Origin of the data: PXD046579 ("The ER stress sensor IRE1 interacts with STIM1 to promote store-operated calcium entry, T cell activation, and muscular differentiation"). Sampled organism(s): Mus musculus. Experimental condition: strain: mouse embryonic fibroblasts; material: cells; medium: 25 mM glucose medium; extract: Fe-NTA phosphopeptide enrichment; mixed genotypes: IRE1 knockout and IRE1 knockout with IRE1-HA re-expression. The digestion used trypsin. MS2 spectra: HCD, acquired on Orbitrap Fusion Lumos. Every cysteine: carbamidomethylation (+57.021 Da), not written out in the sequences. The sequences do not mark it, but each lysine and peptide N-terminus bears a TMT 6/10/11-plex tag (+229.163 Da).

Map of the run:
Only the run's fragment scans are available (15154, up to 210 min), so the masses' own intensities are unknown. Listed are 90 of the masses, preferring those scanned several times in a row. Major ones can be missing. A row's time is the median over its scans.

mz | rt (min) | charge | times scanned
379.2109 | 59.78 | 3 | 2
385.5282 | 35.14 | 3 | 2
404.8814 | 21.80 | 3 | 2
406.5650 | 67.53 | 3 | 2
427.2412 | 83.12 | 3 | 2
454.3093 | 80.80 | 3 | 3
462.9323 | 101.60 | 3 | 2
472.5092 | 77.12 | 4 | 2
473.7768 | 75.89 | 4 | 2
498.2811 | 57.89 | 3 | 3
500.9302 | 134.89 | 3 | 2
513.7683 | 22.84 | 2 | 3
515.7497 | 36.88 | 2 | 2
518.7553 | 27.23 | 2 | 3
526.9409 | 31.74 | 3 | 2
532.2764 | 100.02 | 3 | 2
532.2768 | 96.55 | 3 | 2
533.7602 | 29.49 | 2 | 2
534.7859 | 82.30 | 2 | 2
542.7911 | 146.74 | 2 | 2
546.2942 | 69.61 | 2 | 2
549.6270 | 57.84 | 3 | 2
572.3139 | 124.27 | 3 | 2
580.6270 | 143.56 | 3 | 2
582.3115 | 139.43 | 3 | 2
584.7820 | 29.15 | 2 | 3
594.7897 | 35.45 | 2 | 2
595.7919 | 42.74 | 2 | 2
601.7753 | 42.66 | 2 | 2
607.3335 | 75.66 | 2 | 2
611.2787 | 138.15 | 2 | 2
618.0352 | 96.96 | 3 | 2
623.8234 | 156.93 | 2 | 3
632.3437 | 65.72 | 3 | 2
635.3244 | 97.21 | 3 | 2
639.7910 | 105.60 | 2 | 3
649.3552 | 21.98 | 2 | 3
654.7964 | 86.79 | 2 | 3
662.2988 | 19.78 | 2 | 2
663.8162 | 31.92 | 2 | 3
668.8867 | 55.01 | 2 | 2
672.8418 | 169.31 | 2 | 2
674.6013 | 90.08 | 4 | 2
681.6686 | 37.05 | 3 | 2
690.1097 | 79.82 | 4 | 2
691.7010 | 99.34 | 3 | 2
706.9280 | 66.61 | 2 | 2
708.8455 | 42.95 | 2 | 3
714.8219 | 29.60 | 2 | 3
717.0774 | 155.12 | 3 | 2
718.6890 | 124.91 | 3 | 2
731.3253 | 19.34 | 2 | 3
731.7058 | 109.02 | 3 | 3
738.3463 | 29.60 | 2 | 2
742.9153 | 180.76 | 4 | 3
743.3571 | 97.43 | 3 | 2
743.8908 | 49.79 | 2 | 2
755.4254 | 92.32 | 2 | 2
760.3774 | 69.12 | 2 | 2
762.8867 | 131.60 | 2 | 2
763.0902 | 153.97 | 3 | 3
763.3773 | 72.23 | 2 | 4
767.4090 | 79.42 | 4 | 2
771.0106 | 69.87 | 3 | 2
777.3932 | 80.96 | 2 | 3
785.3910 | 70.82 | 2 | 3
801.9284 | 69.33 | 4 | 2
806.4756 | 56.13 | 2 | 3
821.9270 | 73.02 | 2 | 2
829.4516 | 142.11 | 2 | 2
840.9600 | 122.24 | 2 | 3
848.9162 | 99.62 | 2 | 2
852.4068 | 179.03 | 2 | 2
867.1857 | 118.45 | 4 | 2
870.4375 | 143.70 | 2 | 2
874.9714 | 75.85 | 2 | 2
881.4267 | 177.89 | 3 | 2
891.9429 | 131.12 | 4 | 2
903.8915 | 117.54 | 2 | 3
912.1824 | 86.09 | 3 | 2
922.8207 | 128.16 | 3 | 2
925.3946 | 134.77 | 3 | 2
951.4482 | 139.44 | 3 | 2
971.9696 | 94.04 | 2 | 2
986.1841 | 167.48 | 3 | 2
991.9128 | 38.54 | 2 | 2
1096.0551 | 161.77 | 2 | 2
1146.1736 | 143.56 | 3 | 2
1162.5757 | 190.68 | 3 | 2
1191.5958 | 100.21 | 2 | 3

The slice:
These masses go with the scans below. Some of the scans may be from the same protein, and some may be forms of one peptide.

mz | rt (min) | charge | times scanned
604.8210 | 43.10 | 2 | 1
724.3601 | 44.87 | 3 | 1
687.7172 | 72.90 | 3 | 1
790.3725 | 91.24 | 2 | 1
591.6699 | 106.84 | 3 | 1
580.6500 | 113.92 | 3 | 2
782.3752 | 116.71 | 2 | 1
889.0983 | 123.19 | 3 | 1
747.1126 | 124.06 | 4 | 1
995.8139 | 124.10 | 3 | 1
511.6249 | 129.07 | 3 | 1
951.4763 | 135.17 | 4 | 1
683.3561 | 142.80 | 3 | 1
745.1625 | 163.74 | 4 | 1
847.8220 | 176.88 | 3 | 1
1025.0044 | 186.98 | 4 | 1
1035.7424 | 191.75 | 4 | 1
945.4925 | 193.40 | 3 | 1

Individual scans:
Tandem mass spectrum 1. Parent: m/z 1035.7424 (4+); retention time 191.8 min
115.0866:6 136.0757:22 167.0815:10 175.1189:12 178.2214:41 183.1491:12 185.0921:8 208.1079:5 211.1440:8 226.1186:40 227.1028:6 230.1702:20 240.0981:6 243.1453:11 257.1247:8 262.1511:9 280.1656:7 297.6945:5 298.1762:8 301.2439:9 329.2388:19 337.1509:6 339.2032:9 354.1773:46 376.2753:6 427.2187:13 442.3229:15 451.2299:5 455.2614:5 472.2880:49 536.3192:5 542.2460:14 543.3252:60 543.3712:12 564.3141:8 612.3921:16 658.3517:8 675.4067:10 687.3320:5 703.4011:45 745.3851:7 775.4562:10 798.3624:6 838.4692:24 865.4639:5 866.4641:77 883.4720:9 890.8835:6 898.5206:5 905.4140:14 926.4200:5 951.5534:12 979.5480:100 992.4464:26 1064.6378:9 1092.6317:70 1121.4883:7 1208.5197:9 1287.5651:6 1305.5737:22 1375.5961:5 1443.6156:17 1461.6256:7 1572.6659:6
Candidate sequences:
1) VLTCYLLPQQPLPSLEDAGQQSS[Phospho]PSESCSDAPLSR (leaning, 75%)
2) VLTCYLLPQQPLPSLEDAGQQS[Phospho]SPSESCSDAPLSR (doubtful, 20%)
3) VLTCYLLPQQPLPS[Phospho]LEDAGQQSSPSESCSDAPLSR (doubtful, 5%)
The doubt is over which residue is modified.
Protein: Protein scribble homolog (Scrib, Q80U72)
Marked peaks for the leading candidate:
136.0757  imm. Y
167.0815  int PS-H2O
175.1189  y1
183.1491  int LP-CO
185.0921  int PS
211.1440  int LP
226.1186  int PQ
230.1702  intact tag
257.1247  int QQ
262.1511  y2
280.1656  int LPS-H2O
298.1762  int LPS
301.2439  a1
329.2388  b1
339.2032  int LPQ
354.1773  int PQQ
427.2187  int PSLE
442.3229  b2
451.2299  int PQQP
455.2614  y4-NH3
472.2880  y4
542.2460  int PSLED
543.3252  y5
543.3712  b3
564.3141  int PQQPL
658.3517  y6
675.4067  a4
703.4011  b4
745.3851  y7
838.4692  a5
866.4641  b5
905.4140  y8
951.5534  a6
979.5480  b6
992.4464  y9
1064.6378  a7
1092.6317  b7
1121.4883  y10
1208.5197  y11
1287.5651  y12-H2O
1305.5737  y12
1461.6256  y14-H3PO4

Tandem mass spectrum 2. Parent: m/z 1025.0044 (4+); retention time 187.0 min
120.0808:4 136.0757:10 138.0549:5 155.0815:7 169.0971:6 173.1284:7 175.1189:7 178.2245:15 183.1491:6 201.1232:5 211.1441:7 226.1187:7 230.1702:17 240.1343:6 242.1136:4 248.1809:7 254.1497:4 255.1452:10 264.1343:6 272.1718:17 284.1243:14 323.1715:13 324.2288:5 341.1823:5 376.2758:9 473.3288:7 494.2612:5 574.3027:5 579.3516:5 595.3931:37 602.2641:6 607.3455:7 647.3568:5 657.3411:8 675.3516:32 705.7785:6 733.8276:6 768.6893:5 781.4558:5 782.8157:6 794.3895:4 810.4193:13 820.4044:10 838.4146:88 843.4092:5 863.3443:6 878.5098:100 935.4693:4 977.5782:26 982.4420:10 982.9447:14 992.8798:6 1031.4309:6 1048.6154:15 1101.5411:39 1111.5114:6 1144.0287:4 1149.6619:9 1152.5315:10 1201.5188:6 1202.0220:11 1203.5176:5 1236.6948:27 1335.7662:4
Candidate sequences:
1) ETGGTYPPS[Phospho]PPPHSS[Phospho]PTPAATVAATVSTAVPGEPLLPR (tentative, 45%)
2) ETGGTYPPS[Phospho]PPPHSSPT[Phospho]PAATVAATVSTAVPGEPLLPR (doubtful, 20%)
3) ETGGTYPPS[Phospho]PPPHS[Phospho]SPTPAATVAATVSTAVPGEPLLPR (doubtful, 10%)
4) ETGGTYPPS[Phospho]PPPHSSPTPAAT[Phospho]VAATVSTAVPGEPLLPR (doubtful, 5%)
The doubt is over which residue is modified.
Protein: Protein scribble homolog (Scrib, Q80U72)
Marked peaks for the leading candidate:
136.0757  imm. Y
155.0815  int PG
169.0971  int PA
173.1284  int TV-CO
175.1189  y1
183.1491  int PL-CO
201.1232  int TV
211.1441  int PL
230.1702  intact tag
240.1343  int PAA
254.1497  int VPG
255.1452  y2-NH3
272.1718  y2
284.1243  int PGE
324.2288  int PLL
341.1823  int TPAA
494.2612  int PGEPL
574.3027  b4
595.3931  y5
607.3455  int PGEPLL
647.3568  a5
657.3411  b5-H2O
675.3516  b5
781.4558  y7
810.4193  a6
820.4044  b6-H2O
838.4146  b6
878.5098  y8
935.4693  b7
977.5782  y9
1031.4309  b17-H2O++
1048.6154  y10
1101.5411  b9-H3PO4
1149.6619  y11
1201.5188  b21-H2O++
1202.0220  b21-H2O++ 13C
1236.6948  y12
1335.7662  y13

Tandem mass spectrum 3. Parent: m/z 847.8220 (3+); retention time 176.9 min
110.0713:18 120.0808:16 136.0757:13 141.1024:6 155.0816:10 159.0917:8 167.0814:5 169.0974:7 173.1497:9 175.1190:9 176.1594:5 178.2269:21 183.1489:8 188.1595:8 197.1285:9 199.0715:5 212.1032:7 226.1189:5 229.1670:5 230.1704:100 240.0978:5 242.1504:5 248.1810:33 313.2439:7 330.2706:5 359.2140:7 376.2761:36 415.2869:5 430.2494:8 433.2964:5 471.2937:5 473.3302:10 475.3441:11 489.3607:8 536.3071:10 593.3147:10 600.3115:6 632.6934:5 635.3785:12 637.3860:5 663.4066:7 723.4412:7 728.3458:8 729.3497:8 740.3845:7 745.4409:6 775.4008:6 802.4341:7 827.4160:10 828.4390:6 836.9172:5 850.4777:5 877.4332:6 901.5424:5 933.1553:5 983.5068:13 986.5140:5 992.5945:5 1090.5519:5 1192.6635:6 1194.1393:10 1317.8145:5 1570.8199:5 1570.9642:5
Candidate sequences:
1) EAYFSVGLQGIAEKDVK (confident, 99%)
Protein: Presequence protease, mitochondrial (Pitrm1, Q8K411)
Marked peaks:
120.0808  imm. F
136.0757  imm. Y
230.1704  intact tag
242.1504  int GIA
359.2140  b1
376.2761  y1
430.2494  b2
475.3441  y2
593.3147  b3
723.4412  y9++
740.3845  b4
827.4160  b5
901.5424  y13++
983.5068  b7
1317.8145  y8

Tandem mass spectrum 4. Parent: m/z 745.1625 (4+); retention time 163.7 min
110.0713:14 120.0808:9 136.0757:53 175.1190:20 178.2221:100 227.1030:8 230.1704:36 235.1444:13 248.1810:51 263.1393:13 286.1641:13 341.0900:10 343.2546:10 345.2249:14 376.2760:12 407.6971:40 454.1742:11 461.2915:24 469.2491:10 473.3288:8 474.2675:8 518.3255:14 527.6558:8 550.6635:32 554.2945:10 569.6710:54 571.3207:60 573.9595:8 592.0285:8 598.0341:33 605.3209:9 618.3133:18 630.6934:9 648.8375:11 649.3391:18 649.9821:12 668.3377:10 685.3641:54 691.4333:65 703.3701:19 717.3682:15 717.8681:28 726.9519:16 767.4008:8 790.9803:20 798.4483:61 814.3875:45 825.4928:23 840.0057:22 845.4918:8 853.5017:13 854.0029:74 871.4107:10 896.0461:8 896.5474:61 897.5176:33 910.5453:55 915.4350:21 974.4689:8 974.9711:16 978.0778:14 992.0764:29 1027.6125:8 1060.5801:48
Candidate sequences:
1) IKERPALDAQS[Phospho]GIYVINPELGR (confident, 99%)
Protein: Microfibril-associated glycoprotein 3 (Mfap3, Q922T2)
Marked peaks:
136.0757  imm. Y
175.1190  y1
227.1030  int PE
230.1704  intact tag
235.1444  int YV-CO
263.1393  int YV
286.1641  y5++
343.2546  b1
345.2249  y3
461.2915  b8+++
474.2675  y4
527.6558  b10+++
554.2945  y5-NH3
571.3207  y5
668.3377  y6-NH3
685.3641  y6
691.4333  b8++
726.9519  b9++
790.9803  b10++
798.4483  y7
825.4928  b11-H3PO4++
854.0029  b12-H3PO4++
897.5176  y8
910.5453  b13-H3PO4++
992.0764  b14-H3PO4++
1060.5801  y9

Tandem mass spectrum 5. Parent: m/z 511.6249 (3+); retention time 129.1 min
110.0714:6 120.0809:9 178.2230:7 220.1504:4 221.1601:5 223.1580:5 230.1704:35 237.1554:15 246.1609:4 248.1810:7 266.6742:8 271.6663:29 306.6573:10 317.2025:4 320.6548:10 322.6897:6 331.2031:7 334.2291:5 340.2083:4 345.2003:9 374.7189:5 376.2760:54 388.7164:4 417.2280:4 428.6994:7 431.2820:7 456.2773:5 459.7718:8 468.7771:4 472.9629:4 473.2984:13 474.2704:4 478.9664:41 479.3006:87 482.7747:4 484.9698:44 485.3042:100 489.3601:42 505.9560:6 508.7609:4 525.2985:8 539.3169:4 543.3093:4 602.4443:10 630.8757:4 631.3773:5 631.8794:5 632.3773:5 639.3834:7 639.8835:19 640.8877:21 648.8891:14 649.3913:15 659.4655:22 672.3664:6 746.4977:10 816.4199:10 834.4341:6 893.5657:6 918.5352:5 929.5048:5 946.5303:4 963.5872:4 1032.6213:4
Candidate sequences:
1) SRS[Phospho]FSGLIK (confident, 99%)
Protein: Rho GTPase-activating protein 19 (Arhgap19, Q8BRH3)
Marked peaks:
120.0809  imm. F
230.1704  intact tag
237.1554  b2++
271.6663  b3-H3PO4++
317.2025  b1
320.6548  b3++
345.2003  b4-H3PO4++
376.2760  y1
388.7164  b5-H3PO4++
417.2280  b6-H3PO4++
428.6994  b5-H2O++
456.2773  b2-NH3
473.2984  b2
478.9664  precursor-H3PO4+++
489.3601  y2
602.4443  y3
659.4655  y4
746.4977  y5
893.5657  y6
946.5303  b7-H3PO4

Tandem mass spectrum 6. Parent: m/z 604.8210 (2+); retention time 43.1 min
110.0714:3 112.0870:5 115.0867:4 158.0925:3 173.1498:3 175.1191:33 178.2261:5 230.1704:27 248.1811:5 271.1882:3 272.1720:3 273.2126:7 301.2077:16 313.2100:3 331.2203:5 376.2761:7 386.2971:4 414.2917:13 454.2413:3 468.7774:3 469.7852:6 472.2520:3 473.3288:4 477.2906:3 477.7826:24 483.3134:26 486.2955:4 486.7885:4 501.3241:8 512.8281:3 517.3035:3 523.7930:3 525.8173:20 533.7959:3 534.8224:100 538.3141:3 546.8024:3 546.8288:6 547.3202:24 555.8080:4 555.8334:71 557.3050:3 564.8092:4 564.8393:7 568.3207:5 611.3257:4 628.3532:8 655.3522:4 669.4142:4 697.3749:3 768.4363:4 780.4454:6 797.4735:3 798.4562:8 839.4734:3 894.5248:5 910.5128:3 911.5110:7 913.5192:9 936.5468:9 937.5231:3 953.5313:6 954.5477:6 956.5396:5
Candidate sequences:
1) ALS[Phospho]PAERR (confident, 99%)
Protein: Protein scribble homolog (Scrib, Q80U72)
Marked peaks:
112.0870  imm. R-NH3
158.0925  y1-NH3
175.1191  y1
230.1704  intact tag
273.2126  a1
301.2077  b1
313.2100  y2-H2O
331.2203  y2
386.2971  a2
414.2917  b2
454.2413  int PAER
468.7774  b7-H3PO4++
483.3134  b3-H3PO4
555.8334  precursor-H3PO4++
611.3257  y5-NH3
628.3532  y5
697.3749  y6-H3PO4
780.4454  b6-H3PO4
936.5468  b7-H3PO4

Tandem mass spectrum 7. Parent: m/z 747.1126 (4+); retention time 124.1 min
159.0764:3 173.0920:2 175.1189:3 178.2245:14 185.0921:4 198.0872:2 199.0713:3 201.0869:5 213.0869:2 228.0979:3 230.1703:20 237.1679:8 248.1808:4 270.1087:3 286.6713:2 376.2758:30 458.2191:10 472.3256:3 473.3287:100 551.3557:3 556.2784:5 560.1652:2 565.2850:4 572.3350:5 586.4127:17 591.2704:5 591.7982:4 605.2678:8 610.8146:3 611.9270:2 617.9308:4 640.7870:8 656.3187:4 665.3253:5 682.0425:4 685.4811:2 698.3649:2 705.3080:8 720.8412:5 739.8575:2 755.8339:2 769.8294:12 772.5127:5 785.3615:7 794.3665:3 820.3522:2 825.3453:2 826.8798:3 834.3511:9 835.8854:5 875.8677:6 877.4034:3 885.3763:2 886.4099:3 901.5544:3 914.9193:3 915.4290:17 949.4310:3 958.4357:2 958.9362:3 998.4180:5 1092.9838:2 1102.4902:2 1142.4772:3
Candidate sequences:
1) RADNCS[Phospho]PVAEEETTGSAESVLPK (confident, 99%)
Protein: Protein TANC1 (Tanc1, Q0VGY8)
Marked peaks:
159.0764  int TG
173.0920  int AE-CO
201.0869  int AE
230.1703  intact tag
237.1679  y2++
286.6713  b3++
376.2758  y1
458.2191  b6-H3PO4++
473.3287  y2
556.2784  b8-H3PO4++
572.3350  b3
586.4127  y3
591.7982  b9-H3PO4++
605.2678  b8++
640.7870  b9++
656.3187  b10-H3PO4++
685.4811  y4
705.3080  b10++
720.8412  b11-H3PO4++
769.8294  b11++
772.5127  y5
785.3615  b12-H3PO4++
825.3453  b12-H2O++
834.3511  b12++
835.8854  b13-H3PO4++
875.8677  b13-H2O++
886.4099  b14-H3PO4++
901.5544  y6
914.9193  b15-H3PO4++
915.4290  b6-H3PO4
958.4357  b16-H3PO4++
958.9362  b16-H3PO4++ 13C
998.4180  b16-H2O++
1142.4772  b19-NH3++

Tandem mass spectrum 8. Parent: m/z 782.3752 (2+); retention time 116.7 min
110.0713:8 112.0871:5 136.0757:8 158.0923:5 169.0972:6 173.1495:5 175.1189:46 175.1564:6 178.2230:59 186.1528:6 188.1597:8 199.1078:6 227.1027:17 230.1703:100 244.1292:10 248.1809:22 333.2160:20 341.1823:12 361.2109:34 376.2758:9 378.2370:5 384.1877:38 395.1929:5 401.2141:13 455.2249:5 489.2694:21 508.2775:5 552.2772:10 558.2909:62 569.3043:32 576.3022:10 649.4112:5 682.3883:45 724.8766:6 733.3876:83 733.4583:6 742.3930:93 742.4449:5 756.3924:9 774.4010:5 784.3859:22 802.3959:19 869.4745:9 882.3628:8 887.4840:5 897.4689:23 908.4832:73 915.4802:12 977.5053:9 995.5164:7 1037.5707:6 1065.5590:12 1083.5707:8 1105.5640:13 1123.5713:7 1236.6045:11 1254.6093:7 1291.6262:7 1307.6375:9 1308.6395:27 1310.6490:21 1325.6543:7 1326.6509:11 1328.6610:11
Candidate sequences:
1) MQS[Phospho]PELPAPER (confident, 99%)
Protein: Protein scribble homolog (Scrib, Q80U72)
Marked peaks:
112.0871  imm. R-NH3
158.0923  y1-NH3
169.0972  int PA
175.1189  y1
199.1078  int PE-CO
227.1027  int PE
230.1703  intact tag
333.2160  a1
361.2109  b1
384.1877  y3-NH3
395.1929  int PAPE
401.2141  y3
455.2249  y4-NH3
489.2694  b2
508.2775  int PELPA
552.2772  y5-NH3
558.2909  b3-H3PO4
569.3043  y5
682.3883  y6
733.3876  precursor-H3PO4++
784.3859  b5-H3PO4
882.3628  b5
897.4689  b6-H3PO4
908.4832  y8
977.5053  y9-H3PO4
1065.5590  b8-H3PO4
1105.5640  y10-H3PO4

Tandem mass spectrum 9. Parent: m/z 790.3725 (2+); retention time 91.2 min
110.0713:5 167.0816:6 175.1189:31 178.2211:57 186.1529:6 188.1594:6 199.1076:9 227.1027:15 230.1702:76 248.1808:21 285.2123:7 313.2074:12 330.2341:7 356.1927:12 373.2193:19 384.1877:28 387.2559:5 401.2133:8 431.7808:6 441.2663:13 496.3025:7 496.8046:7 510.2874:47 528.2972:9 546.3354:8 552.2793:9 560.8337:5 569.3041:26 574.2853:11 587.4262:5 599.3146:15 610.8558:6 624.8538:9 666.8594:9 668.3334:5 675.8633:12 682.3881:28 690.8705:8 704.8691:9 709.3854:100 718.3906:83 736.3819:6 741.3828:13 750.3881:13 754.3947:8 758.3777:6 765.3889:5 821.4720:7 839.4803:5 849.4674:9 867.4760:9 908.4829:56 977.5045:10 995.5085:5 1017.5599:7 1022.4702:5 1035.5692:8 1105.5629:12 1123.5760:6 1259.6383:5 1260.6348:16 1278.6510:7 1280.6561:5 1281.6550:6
Compared with scan 8, this peptide measures about 15.99 Da heavier. Recurring here: that scan's y1, y3, y5, y6 and y8.
Candidate sequences:
1) M[Oxidation]QS[Phospho]PELPAPER (confident, 99%)
Protein: Protein scribble homolog (Scrib, Q80U72)
Marked peaks:
175.1189  y1
230.1702  intact tag
384.1877  y3-NH3
401.2133  y3
441.2663  b2-CH4SO
552.2793  y5-NH3
569.3041  y5
574.2853  b3-H3PO4
682.3881  y6
741.3828  precursor-H3PO4++
758.3777  precursor-CH4SO++
908.4829  y8
977.5045  y9-H3PO4
1105.5629  y10-H3PO4

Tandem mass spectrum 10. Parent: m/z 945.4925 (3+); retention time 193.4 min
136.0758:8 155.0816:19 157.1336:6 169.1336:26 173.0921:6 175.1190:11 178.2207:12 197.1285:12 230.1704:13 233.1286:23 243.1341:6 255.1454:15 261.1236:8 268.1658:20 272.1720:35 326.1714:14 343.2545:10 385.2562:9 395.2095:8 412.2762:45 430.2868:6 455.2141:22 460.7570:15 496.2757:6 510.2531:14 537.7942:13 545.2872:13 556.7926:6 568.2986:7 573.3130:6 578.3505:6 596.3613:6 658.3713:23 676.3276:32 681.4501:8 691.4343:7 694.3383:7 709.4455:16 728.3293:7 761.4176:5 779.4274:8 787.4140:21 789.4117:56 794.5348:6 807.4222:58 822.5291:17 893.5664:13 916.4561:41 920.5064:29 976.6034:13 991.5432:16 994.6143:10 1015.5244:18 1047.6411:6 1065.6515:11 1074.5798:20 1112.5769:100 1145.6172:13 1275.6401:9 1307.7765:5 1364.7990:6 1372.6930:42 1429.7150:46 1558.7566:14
Candidate sequences:
1) LS[Phospho]PSLLATALEGPYPVEEICLPR (confident, 99%)
Protein: Protein scribble homolog (Scrib, Q80U72)
Marked peaks:
136.0758  imm. Y
155.0816  int GP
169.1336  int PV-CO
173.0921  int AT
175.1190  y1
197.1285  int PV
230.1704  intact tag
233.1286  int PY-CO
243.1341  int LE
255.1454  y2-NH3
261.1236  int PY
272.1720  y2
326.1714  int PVE
343.2545  b1
385.2562  y3
412.2762  b2-H3PO4
455.2141  int PVEE
510.2531  b2
545.2872  y4
556.7926  y9++
568.2986  int PVEEI
596.3613  b4-H3PO4
658.3713  y5
676.3276  b4-H2O
694.3383  b4
709.4455  b5-H3PO4
728.3293  int PVEEIC
779.4274  a5
787.4140  y6
789.4117  b5-H2O
807.4222  b5
822.5291  b6-H3PO4
893.5664  b7-H3PO4
916.4561  y7
920.5064  b6
991.5432  b7
994.6143  b8-H3PO4
1015.5244  y8
1065.6515  b9-H3PO4
1074.5798  b8-H2O
1112.5769  y9
1145.6172  b9-H2O
1275.6401  y10
1307.7765  b11-H3PO4
1364.7990  b12-H3PO4
1372.6930  y11
1429.7150  y12
1558.7566  y13

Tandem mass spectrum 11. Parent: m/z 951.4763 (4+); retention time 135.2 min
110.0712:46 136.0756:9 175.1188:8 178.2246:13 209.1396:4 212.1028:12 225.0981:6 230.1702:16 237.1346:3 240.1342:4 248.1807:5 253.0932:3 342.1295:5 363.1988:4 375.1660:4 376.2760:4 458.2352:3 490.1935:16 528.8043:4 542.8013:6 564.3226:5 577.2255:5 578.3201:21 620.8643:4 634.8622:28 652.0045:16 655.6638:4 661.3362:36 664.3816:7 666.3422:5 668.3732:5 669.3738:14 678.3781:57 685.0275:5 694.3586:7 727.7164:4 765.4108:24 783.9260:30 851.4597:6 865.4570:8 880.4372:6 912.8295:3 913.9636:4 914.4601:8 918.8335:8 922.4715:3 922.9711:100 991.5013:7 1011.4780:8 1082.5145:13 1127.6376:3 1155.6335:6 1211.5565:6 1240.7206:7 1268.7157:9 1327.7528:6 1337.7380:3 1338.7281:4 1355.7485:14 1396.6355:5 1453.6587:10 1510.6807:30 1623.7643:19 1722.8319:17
Candidate sequences:
1) TERPVNSAALSPNYDHVVLGGGQEAMDVTTTSTR (confident, 99%)
Protein: Eukaryotic translation initiation factor 3 subunit I (Eif3i, Q9QZD9)
Marked peaks:
110.0712  imm. H
136.0756  imm. Y
175.1188  y1
209.1396  int HV-CO
212.1028  int PN
225.0981  int DH-CO
230.1702  intact tag
237.1346  int HV
253.0932  int DH
363.1988  y3
375.1660  int PNY
490.1935  int PNYD
542.8013  b8++
578.3201  b9++
634.8622  b10++
661.3362  b16+++
666.3422  y6
669.3738  b11-H2O++
678.3781  b11++
694.3586  b17+++
765.4108  y7
783.9260  b13++
865.4570  b14++
880.4372  y8
913.9636  b15-H2O++
914.4601  b15-NH3++
922.9711  b15++
991.5013  b16++
1011.4780  y9
1082.5145  y10
1127.6376  a9
1155.6335  b9
1211.5565  y11
1240.7206  a10
1268.7157  b10
1327.7528  a11
1337.7380  b11-H2O
1338.7281  b11-NH3
1355.7485  b11
1396.6355  y13
1453.6587  y14
1510.6807  y15
1623.7643  y16
1722.8319  y17

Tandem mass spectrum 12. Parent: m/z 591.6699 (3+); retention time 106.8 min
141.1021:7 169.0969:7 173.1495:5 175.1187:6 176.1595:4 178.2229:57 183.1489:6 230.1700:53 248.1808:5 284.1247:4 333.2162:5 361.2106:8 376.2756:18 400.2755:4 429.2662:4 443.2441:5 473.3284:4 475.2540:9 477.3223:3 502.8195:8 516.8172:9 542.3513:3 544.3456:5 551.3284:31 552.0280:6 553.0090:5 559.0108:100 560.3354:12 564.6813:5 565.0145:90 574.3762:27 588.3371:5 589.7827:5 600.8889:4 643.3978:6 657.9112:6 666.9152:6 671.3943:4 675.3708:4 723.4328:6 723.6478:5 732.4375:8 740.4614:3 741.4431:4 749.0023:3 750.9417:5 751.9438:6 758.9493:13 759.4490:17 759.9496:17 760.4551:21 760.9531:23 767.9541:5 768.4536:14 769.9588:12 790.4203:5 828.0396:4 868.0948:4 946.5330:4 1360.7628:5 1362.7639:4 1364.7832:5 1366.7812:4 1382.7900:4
Candidate sequences:
1) MNLSKS[Phospho]PTK (confident, 99%)
Protein: DBIRD complex subunit ZNF326 (Znf326, O88291)
Marked peaks:
230.1700  intact tag
333.2162  a1
361.2106  b1
376.2756  y1
475.2540  b2
477.3223  y2
516.8172  b5++
544.3456  y6-H3PO4++
551.3284  b6-H3PO4++
559.0108  precursor-H3PO4+++
574.3762  y3
588.3371  b3
600.8889  y7-H3PO4++
643.3978  y4-H3PO4
657.9112  y8-H3PO4++
675.3708  b4

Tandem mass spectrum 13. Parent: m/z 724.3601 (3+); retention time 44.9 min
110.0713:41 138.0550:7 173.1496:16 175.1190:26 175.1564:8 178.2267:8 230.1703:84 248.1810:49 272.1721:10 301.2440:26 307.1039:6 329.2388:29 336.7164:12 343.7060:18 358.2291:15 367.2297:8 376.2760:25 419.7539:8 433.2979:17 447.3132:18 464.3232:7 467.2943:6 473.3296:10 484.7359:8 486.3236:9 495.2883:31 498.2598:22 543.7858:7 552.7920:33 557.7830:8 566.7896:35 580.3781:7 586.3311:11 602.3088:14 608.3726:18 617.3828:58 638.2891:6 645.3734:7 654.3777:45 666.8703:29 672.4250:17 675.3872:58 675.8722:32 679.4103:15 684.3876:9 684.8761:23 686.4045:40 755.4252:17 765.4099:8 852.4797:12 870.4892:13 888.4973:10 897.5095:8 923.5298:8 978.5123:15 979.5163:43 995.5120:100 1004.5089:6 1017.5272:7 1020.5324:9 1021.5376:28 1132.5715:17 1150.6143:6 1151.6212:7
Candidate sequences:
1) QHLASGGDHAPSS[Phospho]PSGK (leaning, 80%)
2) QHLASGGDHAPS[Phospho]SPSGK (doubtful, 15%)
The doubt is over which residue is modified.
Protein: Structure-specific endonuclease subunit MUS81 (Mus81, Q91ZJ0)
Marked peaks for the leading candidate:
110.0713  imm. H
230.1703  intact tag
343.7060  y5-H3PO4++
358.2291  b1
376.2760  y1
433.2979  y2
467.2943  a2
484.7359  y7++
495.2883  b2
498.2598  b8++
557.7830  b9-H2O++
566.7896  b9++
580.3781  a3
602.3088  b10++
608.3726  b3
617.3828  y4
679.4103  b4
686.4045  y5-H3PO4
870.4892  y7-H3PO4
995.5120  b8
1132.5715  b9

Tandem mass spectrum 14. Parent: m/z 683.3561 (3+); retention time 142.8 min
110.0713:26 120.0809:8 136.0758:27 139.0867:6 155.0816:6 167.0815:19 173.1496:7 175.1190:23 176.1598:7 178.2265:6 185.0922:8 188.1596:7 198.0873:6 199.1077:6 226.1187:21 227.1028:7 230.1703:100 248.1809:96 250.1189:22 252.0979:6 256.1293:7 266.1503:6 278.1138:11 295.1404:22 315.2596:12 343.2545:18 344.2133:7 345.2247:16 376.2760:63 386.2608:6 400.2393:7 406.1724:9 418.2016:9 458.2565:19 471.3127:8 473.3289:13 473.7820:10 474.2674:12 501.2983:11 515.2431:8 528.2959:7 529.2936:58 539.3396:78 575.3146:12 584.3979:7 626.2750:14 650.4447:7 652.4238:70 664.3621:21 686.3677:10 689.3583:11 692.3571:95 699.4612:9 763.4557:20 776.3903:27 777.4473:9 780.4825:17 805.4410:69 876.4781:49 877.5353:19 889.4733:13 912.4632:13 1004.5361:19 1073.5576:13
Candidate sequences:
1) NNAYLAQS[Phospho]PQLYK (confident, 99%)
Protein: Aspartate--tRNA ligase, cytoplasmic (Dars1, Q922B2)
Marked peaks:
136.0758  imm. Y
226.1187  int PQ
230.1703  intact tag
344.2133  b1
376.2760  y1
458.2565  b2
473.7820  y6-H3PO4++
501.2983  a3
529.2936  b3
539.3396  y2
652.4238  y3
664.3621  a4
692.3571  b4
763.4557  y4-NH3
777.4473  a5
780.4825  y4
805.4410  b5
876.4781  b6
877.5353  y5
1004.5361  b7
1073.5576  b8-H3PO4

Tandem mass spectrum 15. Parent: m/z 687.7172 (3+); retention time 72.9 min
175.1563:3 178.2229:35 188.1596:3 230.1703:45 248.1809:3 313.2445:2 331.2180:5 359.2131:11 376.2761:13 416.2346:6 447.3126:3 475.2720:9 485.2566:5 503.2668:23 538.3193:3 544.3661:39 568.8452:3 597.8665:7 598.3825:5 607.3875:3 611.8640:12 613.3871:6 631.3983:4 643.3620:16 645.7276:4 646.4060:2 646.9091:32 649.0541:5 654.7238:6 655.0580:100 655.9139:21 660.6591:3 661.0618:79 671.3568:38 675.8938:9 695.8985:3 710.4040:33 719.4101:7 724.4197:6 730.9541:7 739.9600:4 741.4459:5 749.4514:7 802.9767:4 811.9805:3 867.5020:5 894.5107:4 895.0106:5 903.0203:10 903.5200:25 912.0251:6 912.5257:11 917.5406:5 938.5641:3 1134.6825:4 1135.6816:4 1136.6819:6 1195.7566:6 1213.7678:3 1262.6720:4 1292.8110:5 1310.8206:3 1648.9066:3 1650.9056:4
Candidate sequences:
1) EGSPAPPKQS[Phospho]PAK (confident, 99%)
Protein: Protein mono-ADP-ribosyltransferase PARP14 (Parp14, Q2EMV9)
Marked peaks:
230.1703  intact tag
331.2180  a1
359.2131  b1
376.2761  y1
416.2346  b2
447.3126  y2
475.2720  a3
485.2566  b3-H2O
503.2668  b3
544.3661  y3
598.3825  y7-H3PO4++
611.8640  b8++
613.3871  y4-H3PO4
643.3620  a5
646.9091  y8-H3PO4++
655.0580  precursor-H3PO4+++
671.3568  b5
675.8938  b9++
695.8985  y8++
710.4040  b10-H3PO4++
730.9541  y10-H3PO4++
741.4459  y5-H3PO4
802.9767  y12-H3PO4++
1195.7566  y7-H3PO4
1292.8110  y8-H3PO4

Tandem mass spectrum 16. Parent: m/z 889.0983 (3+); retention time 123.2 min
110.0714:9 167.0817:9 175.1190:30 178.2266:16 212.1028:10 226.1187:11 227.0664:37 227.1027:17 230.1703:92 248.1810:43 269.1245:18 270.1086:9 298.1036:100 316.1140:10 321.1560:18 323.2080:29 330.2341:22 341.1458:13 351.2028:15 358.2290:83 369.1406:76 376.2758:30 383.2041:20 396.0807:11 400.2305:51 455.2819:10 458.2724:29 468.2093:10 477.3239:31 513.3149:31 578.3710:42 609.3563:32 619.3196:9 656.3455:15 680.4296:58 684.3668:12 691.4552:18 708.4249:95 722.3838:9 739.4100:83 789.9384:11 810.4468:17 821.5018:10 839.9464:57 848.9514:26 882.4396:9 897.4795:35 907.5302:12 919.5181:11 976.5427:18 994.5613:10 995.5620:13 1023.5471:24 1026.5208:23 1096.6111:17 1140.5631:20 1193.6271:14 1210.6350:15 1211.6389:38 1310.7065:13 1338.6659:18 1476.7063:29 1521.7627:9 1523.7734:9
Candidate sequences:
1) QPPGVPNGPSS[Phospho]PTNESAPELPQR (fairly confident, 85%)
2) QPPGVPNGPS[Phospho]SPTNESAPELPQR (doubtful, 15%)
The doubt is over which residue is modified.
Protein: WAS/WASL-interacting protein family member 2 (Wipf2, Q6PEV3)
Marked peaks for the leading candidate:
175.1190  y1
230.1703  intact tag
269.1245  int PNG
330.2341  a1
351.2028  int PPGV
358.2290  b1
383.2041  y3-NH3
400.2305  y3
455.2819  b2
513.3149  y4
609.3563  b4
680.4296  a5
708.4249  b5
722.3838  y6-NH3
739.4100  y6
810.4468  y7
897.4795  y8
919.5181  b7
976.5427  b8
1026.5208  y9
1140.5631  y10
1338.6659  y12

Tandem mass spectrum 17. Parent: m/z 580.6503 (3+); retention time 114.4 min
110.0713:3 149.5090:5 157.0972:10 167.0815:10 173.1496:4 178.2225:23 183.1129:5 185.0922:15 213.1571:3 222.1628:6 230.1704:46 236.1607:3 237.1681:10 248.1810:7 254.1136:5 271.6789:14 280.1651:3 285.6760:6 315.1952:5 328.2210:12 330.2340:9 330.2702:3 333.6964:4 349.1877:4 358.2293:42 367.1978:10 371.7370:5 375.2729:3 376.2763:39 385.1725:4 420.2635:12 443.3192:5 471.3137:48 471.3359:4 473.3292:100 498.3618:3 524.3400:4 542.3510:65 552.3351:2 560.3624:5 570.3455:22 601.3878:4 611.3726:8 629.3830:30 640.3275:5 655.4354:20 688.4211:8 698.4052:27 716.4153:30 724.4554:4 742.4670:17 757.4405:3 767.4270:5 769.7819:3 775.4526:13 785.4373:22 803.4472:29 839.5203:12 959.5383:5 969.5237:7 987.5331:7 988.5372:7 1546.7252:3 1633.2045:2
Candidate sequences:
1) QIASSSPSLS[Phospho]PK (confident, 99%)
Protein: Protein TANC1 (Tanc1, Q0VGY8)
Marked peaks:
157.0972  int SP-CO
167.0815  int SP-H2O
185.0922  int SP
230.1704  intact tag
237.1681  y2++
271.6789  y3-H3PO4++
328.2210  y4-H3PO4++
330.2340  a1
358.2293  b1
371.7370  y5-H3PO4++
376.2763  y1
420.2635  y6-H3PO4++
443.3192  a2
471.3137  b2
473.3292  y2
524.3400  b3-H2O
542.3510  b3
601.3878  a4
611.3726  b4-H2O
629.3830  b4
640.3275  y3
655.4354  y4-H3PO4
688.4211  a5
698.4052  b5-H2O
716.4153  b5
742.4670  y5-H3PO4
775.4526  a6
785.4373  b6-H2O
803.4472  b6
839.5203  y6-H3PO4
959.5383  a8
969.5237  b8-H2O
987.5331  b8
988.5372  b8 13C

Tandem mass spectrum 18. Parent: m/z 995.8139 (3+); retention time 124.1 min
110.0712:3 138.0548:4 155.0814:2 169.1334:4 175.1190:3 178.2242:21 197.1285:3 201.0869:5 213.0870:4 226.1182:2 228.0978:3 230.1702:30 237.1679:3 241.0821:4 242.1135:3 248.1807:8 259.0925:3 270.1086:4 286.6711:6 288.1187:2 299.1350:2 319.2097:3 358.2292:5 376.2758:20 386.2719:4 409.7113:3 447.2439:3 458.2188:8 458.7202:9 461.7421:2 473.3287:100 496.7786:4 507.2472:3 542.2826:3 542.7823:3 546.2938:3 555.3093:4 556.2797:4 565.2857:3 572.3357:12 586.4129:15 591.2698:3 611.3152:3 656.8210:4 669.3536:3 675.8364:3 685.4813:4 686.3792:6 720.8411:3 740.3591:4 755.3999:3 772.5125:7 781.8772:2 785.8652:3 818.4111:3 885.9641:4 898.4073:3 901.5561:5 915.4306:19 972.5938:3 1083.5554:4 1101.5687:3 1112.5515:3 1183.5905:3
Same neutral mass as scan 7, at another charge and at about the same time. Shared peaks include that scan's b3++, y1, y2, y2++, y3, y4, y5 and y6.
Candidate sequences:
1) RADNCS[Phospho]PVAEEETTGSAESVLPK (confident, 98%)
Protein: Protein TANC1 (Tanc1, Q0VGY8)
Marked peaks:
169.1334  int PV-CO
197.1285  int PV
201.0869  int AE
230.1702  intact tag
237.1679  y2++
241.0821  int EE-H2O
259.0925  int EE
270.1086  int SAE-H2O
286.6711  b3++
288.1187  int SAE
376.2758  y1
386.2719  b1
458.2188  b6-H3PO4++
458.7202  b6-H3PO4++ 13C
473.3287  y2
555.3093  b3-NH3
556.2797  b8-H3PO4++
572.3357  b3
586.4129  y3
669.3536  b4-NH3
685.4813  y4
686.3792  b4
720.8411  b11-H3PO4++
772.5125  y5
901.5561  y6
915.4306  b6-H3PO4
972.5938  y7

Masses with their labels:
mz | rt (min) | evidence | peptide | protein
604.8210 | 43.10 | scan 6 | ALS[Phospho]PAERR | Scrib
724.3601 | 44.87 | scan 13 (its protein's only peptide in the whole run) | QHLASGGDHAPSS[Phospho]PSGK (site uncertain) | Mus81 (rests on one peptide)
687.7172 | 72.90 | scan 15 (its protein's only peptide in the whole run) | EGSPAPPKQS[Phospho]PAK | Parp14 (rests on one peptide)
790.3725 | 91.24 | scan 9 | M[Oxidation]QS[Phospho]PELPAPER | Scrib
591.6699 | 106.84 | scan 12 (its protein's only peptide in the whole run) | MNLSKS[Phospho]PTK | Znf326 (rests on one peptide)
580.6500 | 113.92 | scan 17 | QIASSSPSLS[Phospho]PK | Tanc1
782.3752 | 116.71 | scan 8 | MQS[Phospho]PELPAPER | Scrib
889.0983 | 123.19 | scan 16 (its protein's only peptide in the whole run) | QPPGVPNGPSS[Phospho]PTNESAPELPQR (site uncertain) | Wipf2 (rests on one peptide)
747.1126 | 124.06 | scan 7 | RADNCS[Phospho]PVAEEETTGSAESVLPK | Tanc1
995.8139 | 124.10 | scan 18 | RADNCS[Phospho]PVAEEETTGSAESVLPK | Tanc1
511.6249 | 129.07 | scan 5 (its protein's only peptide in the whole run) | SRS[Phospho]FSGLIK | Arhgap19 (rests on one peptide)
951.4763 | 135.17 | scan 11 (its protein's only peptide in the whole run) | TERPVNSAALSPNYDHVVLGGGQEAMDVTTTSTR | Eif3i (rests on one peptide)
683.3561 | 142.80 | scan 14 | NNAYLAQS[Phospho]PQLYK | Dars1
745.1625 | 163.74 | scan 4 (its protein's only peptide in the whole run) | IKERPALDAQS[Phospho]GIYVINPELGR | Mfap3 (rests on one peptide)
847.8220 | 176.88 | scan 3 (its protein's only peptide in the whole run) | EAYFSVGLQGIAEKDVK | Pitrm1 (rests on one peptide)
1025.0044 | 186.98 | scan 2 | ETGGTYPPS[Phospho]PPPHSS[Phospho]PTPAATVAATVSTAVPGEPLLPR (site uncertain) | Scrib
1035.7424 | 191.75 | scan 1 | VLTCYLLPQQPLPSLEDAGQQSS[Phospho]PSESCSDAPLSR (site uncertain) | Scrib
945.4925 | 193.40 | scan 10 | LS[Phospho]PSLLATALEGPYPVEEICLPR | Scrib

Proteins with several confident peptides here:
- Scans 1, 2, 6, 8, 9 and 10: 5 peptides of Protein scribble homolog (Scrib, Q80U72). These scans cover residues 410-444, 935-995 and 1483-1501 of its 1665 residues.
- Scans 7, 17 and 18: 2 peptides of Protein TANC1 (Tanc1, Q0VGY8). These scans cover residues 262-284 and 436-447 of its 1856 residues.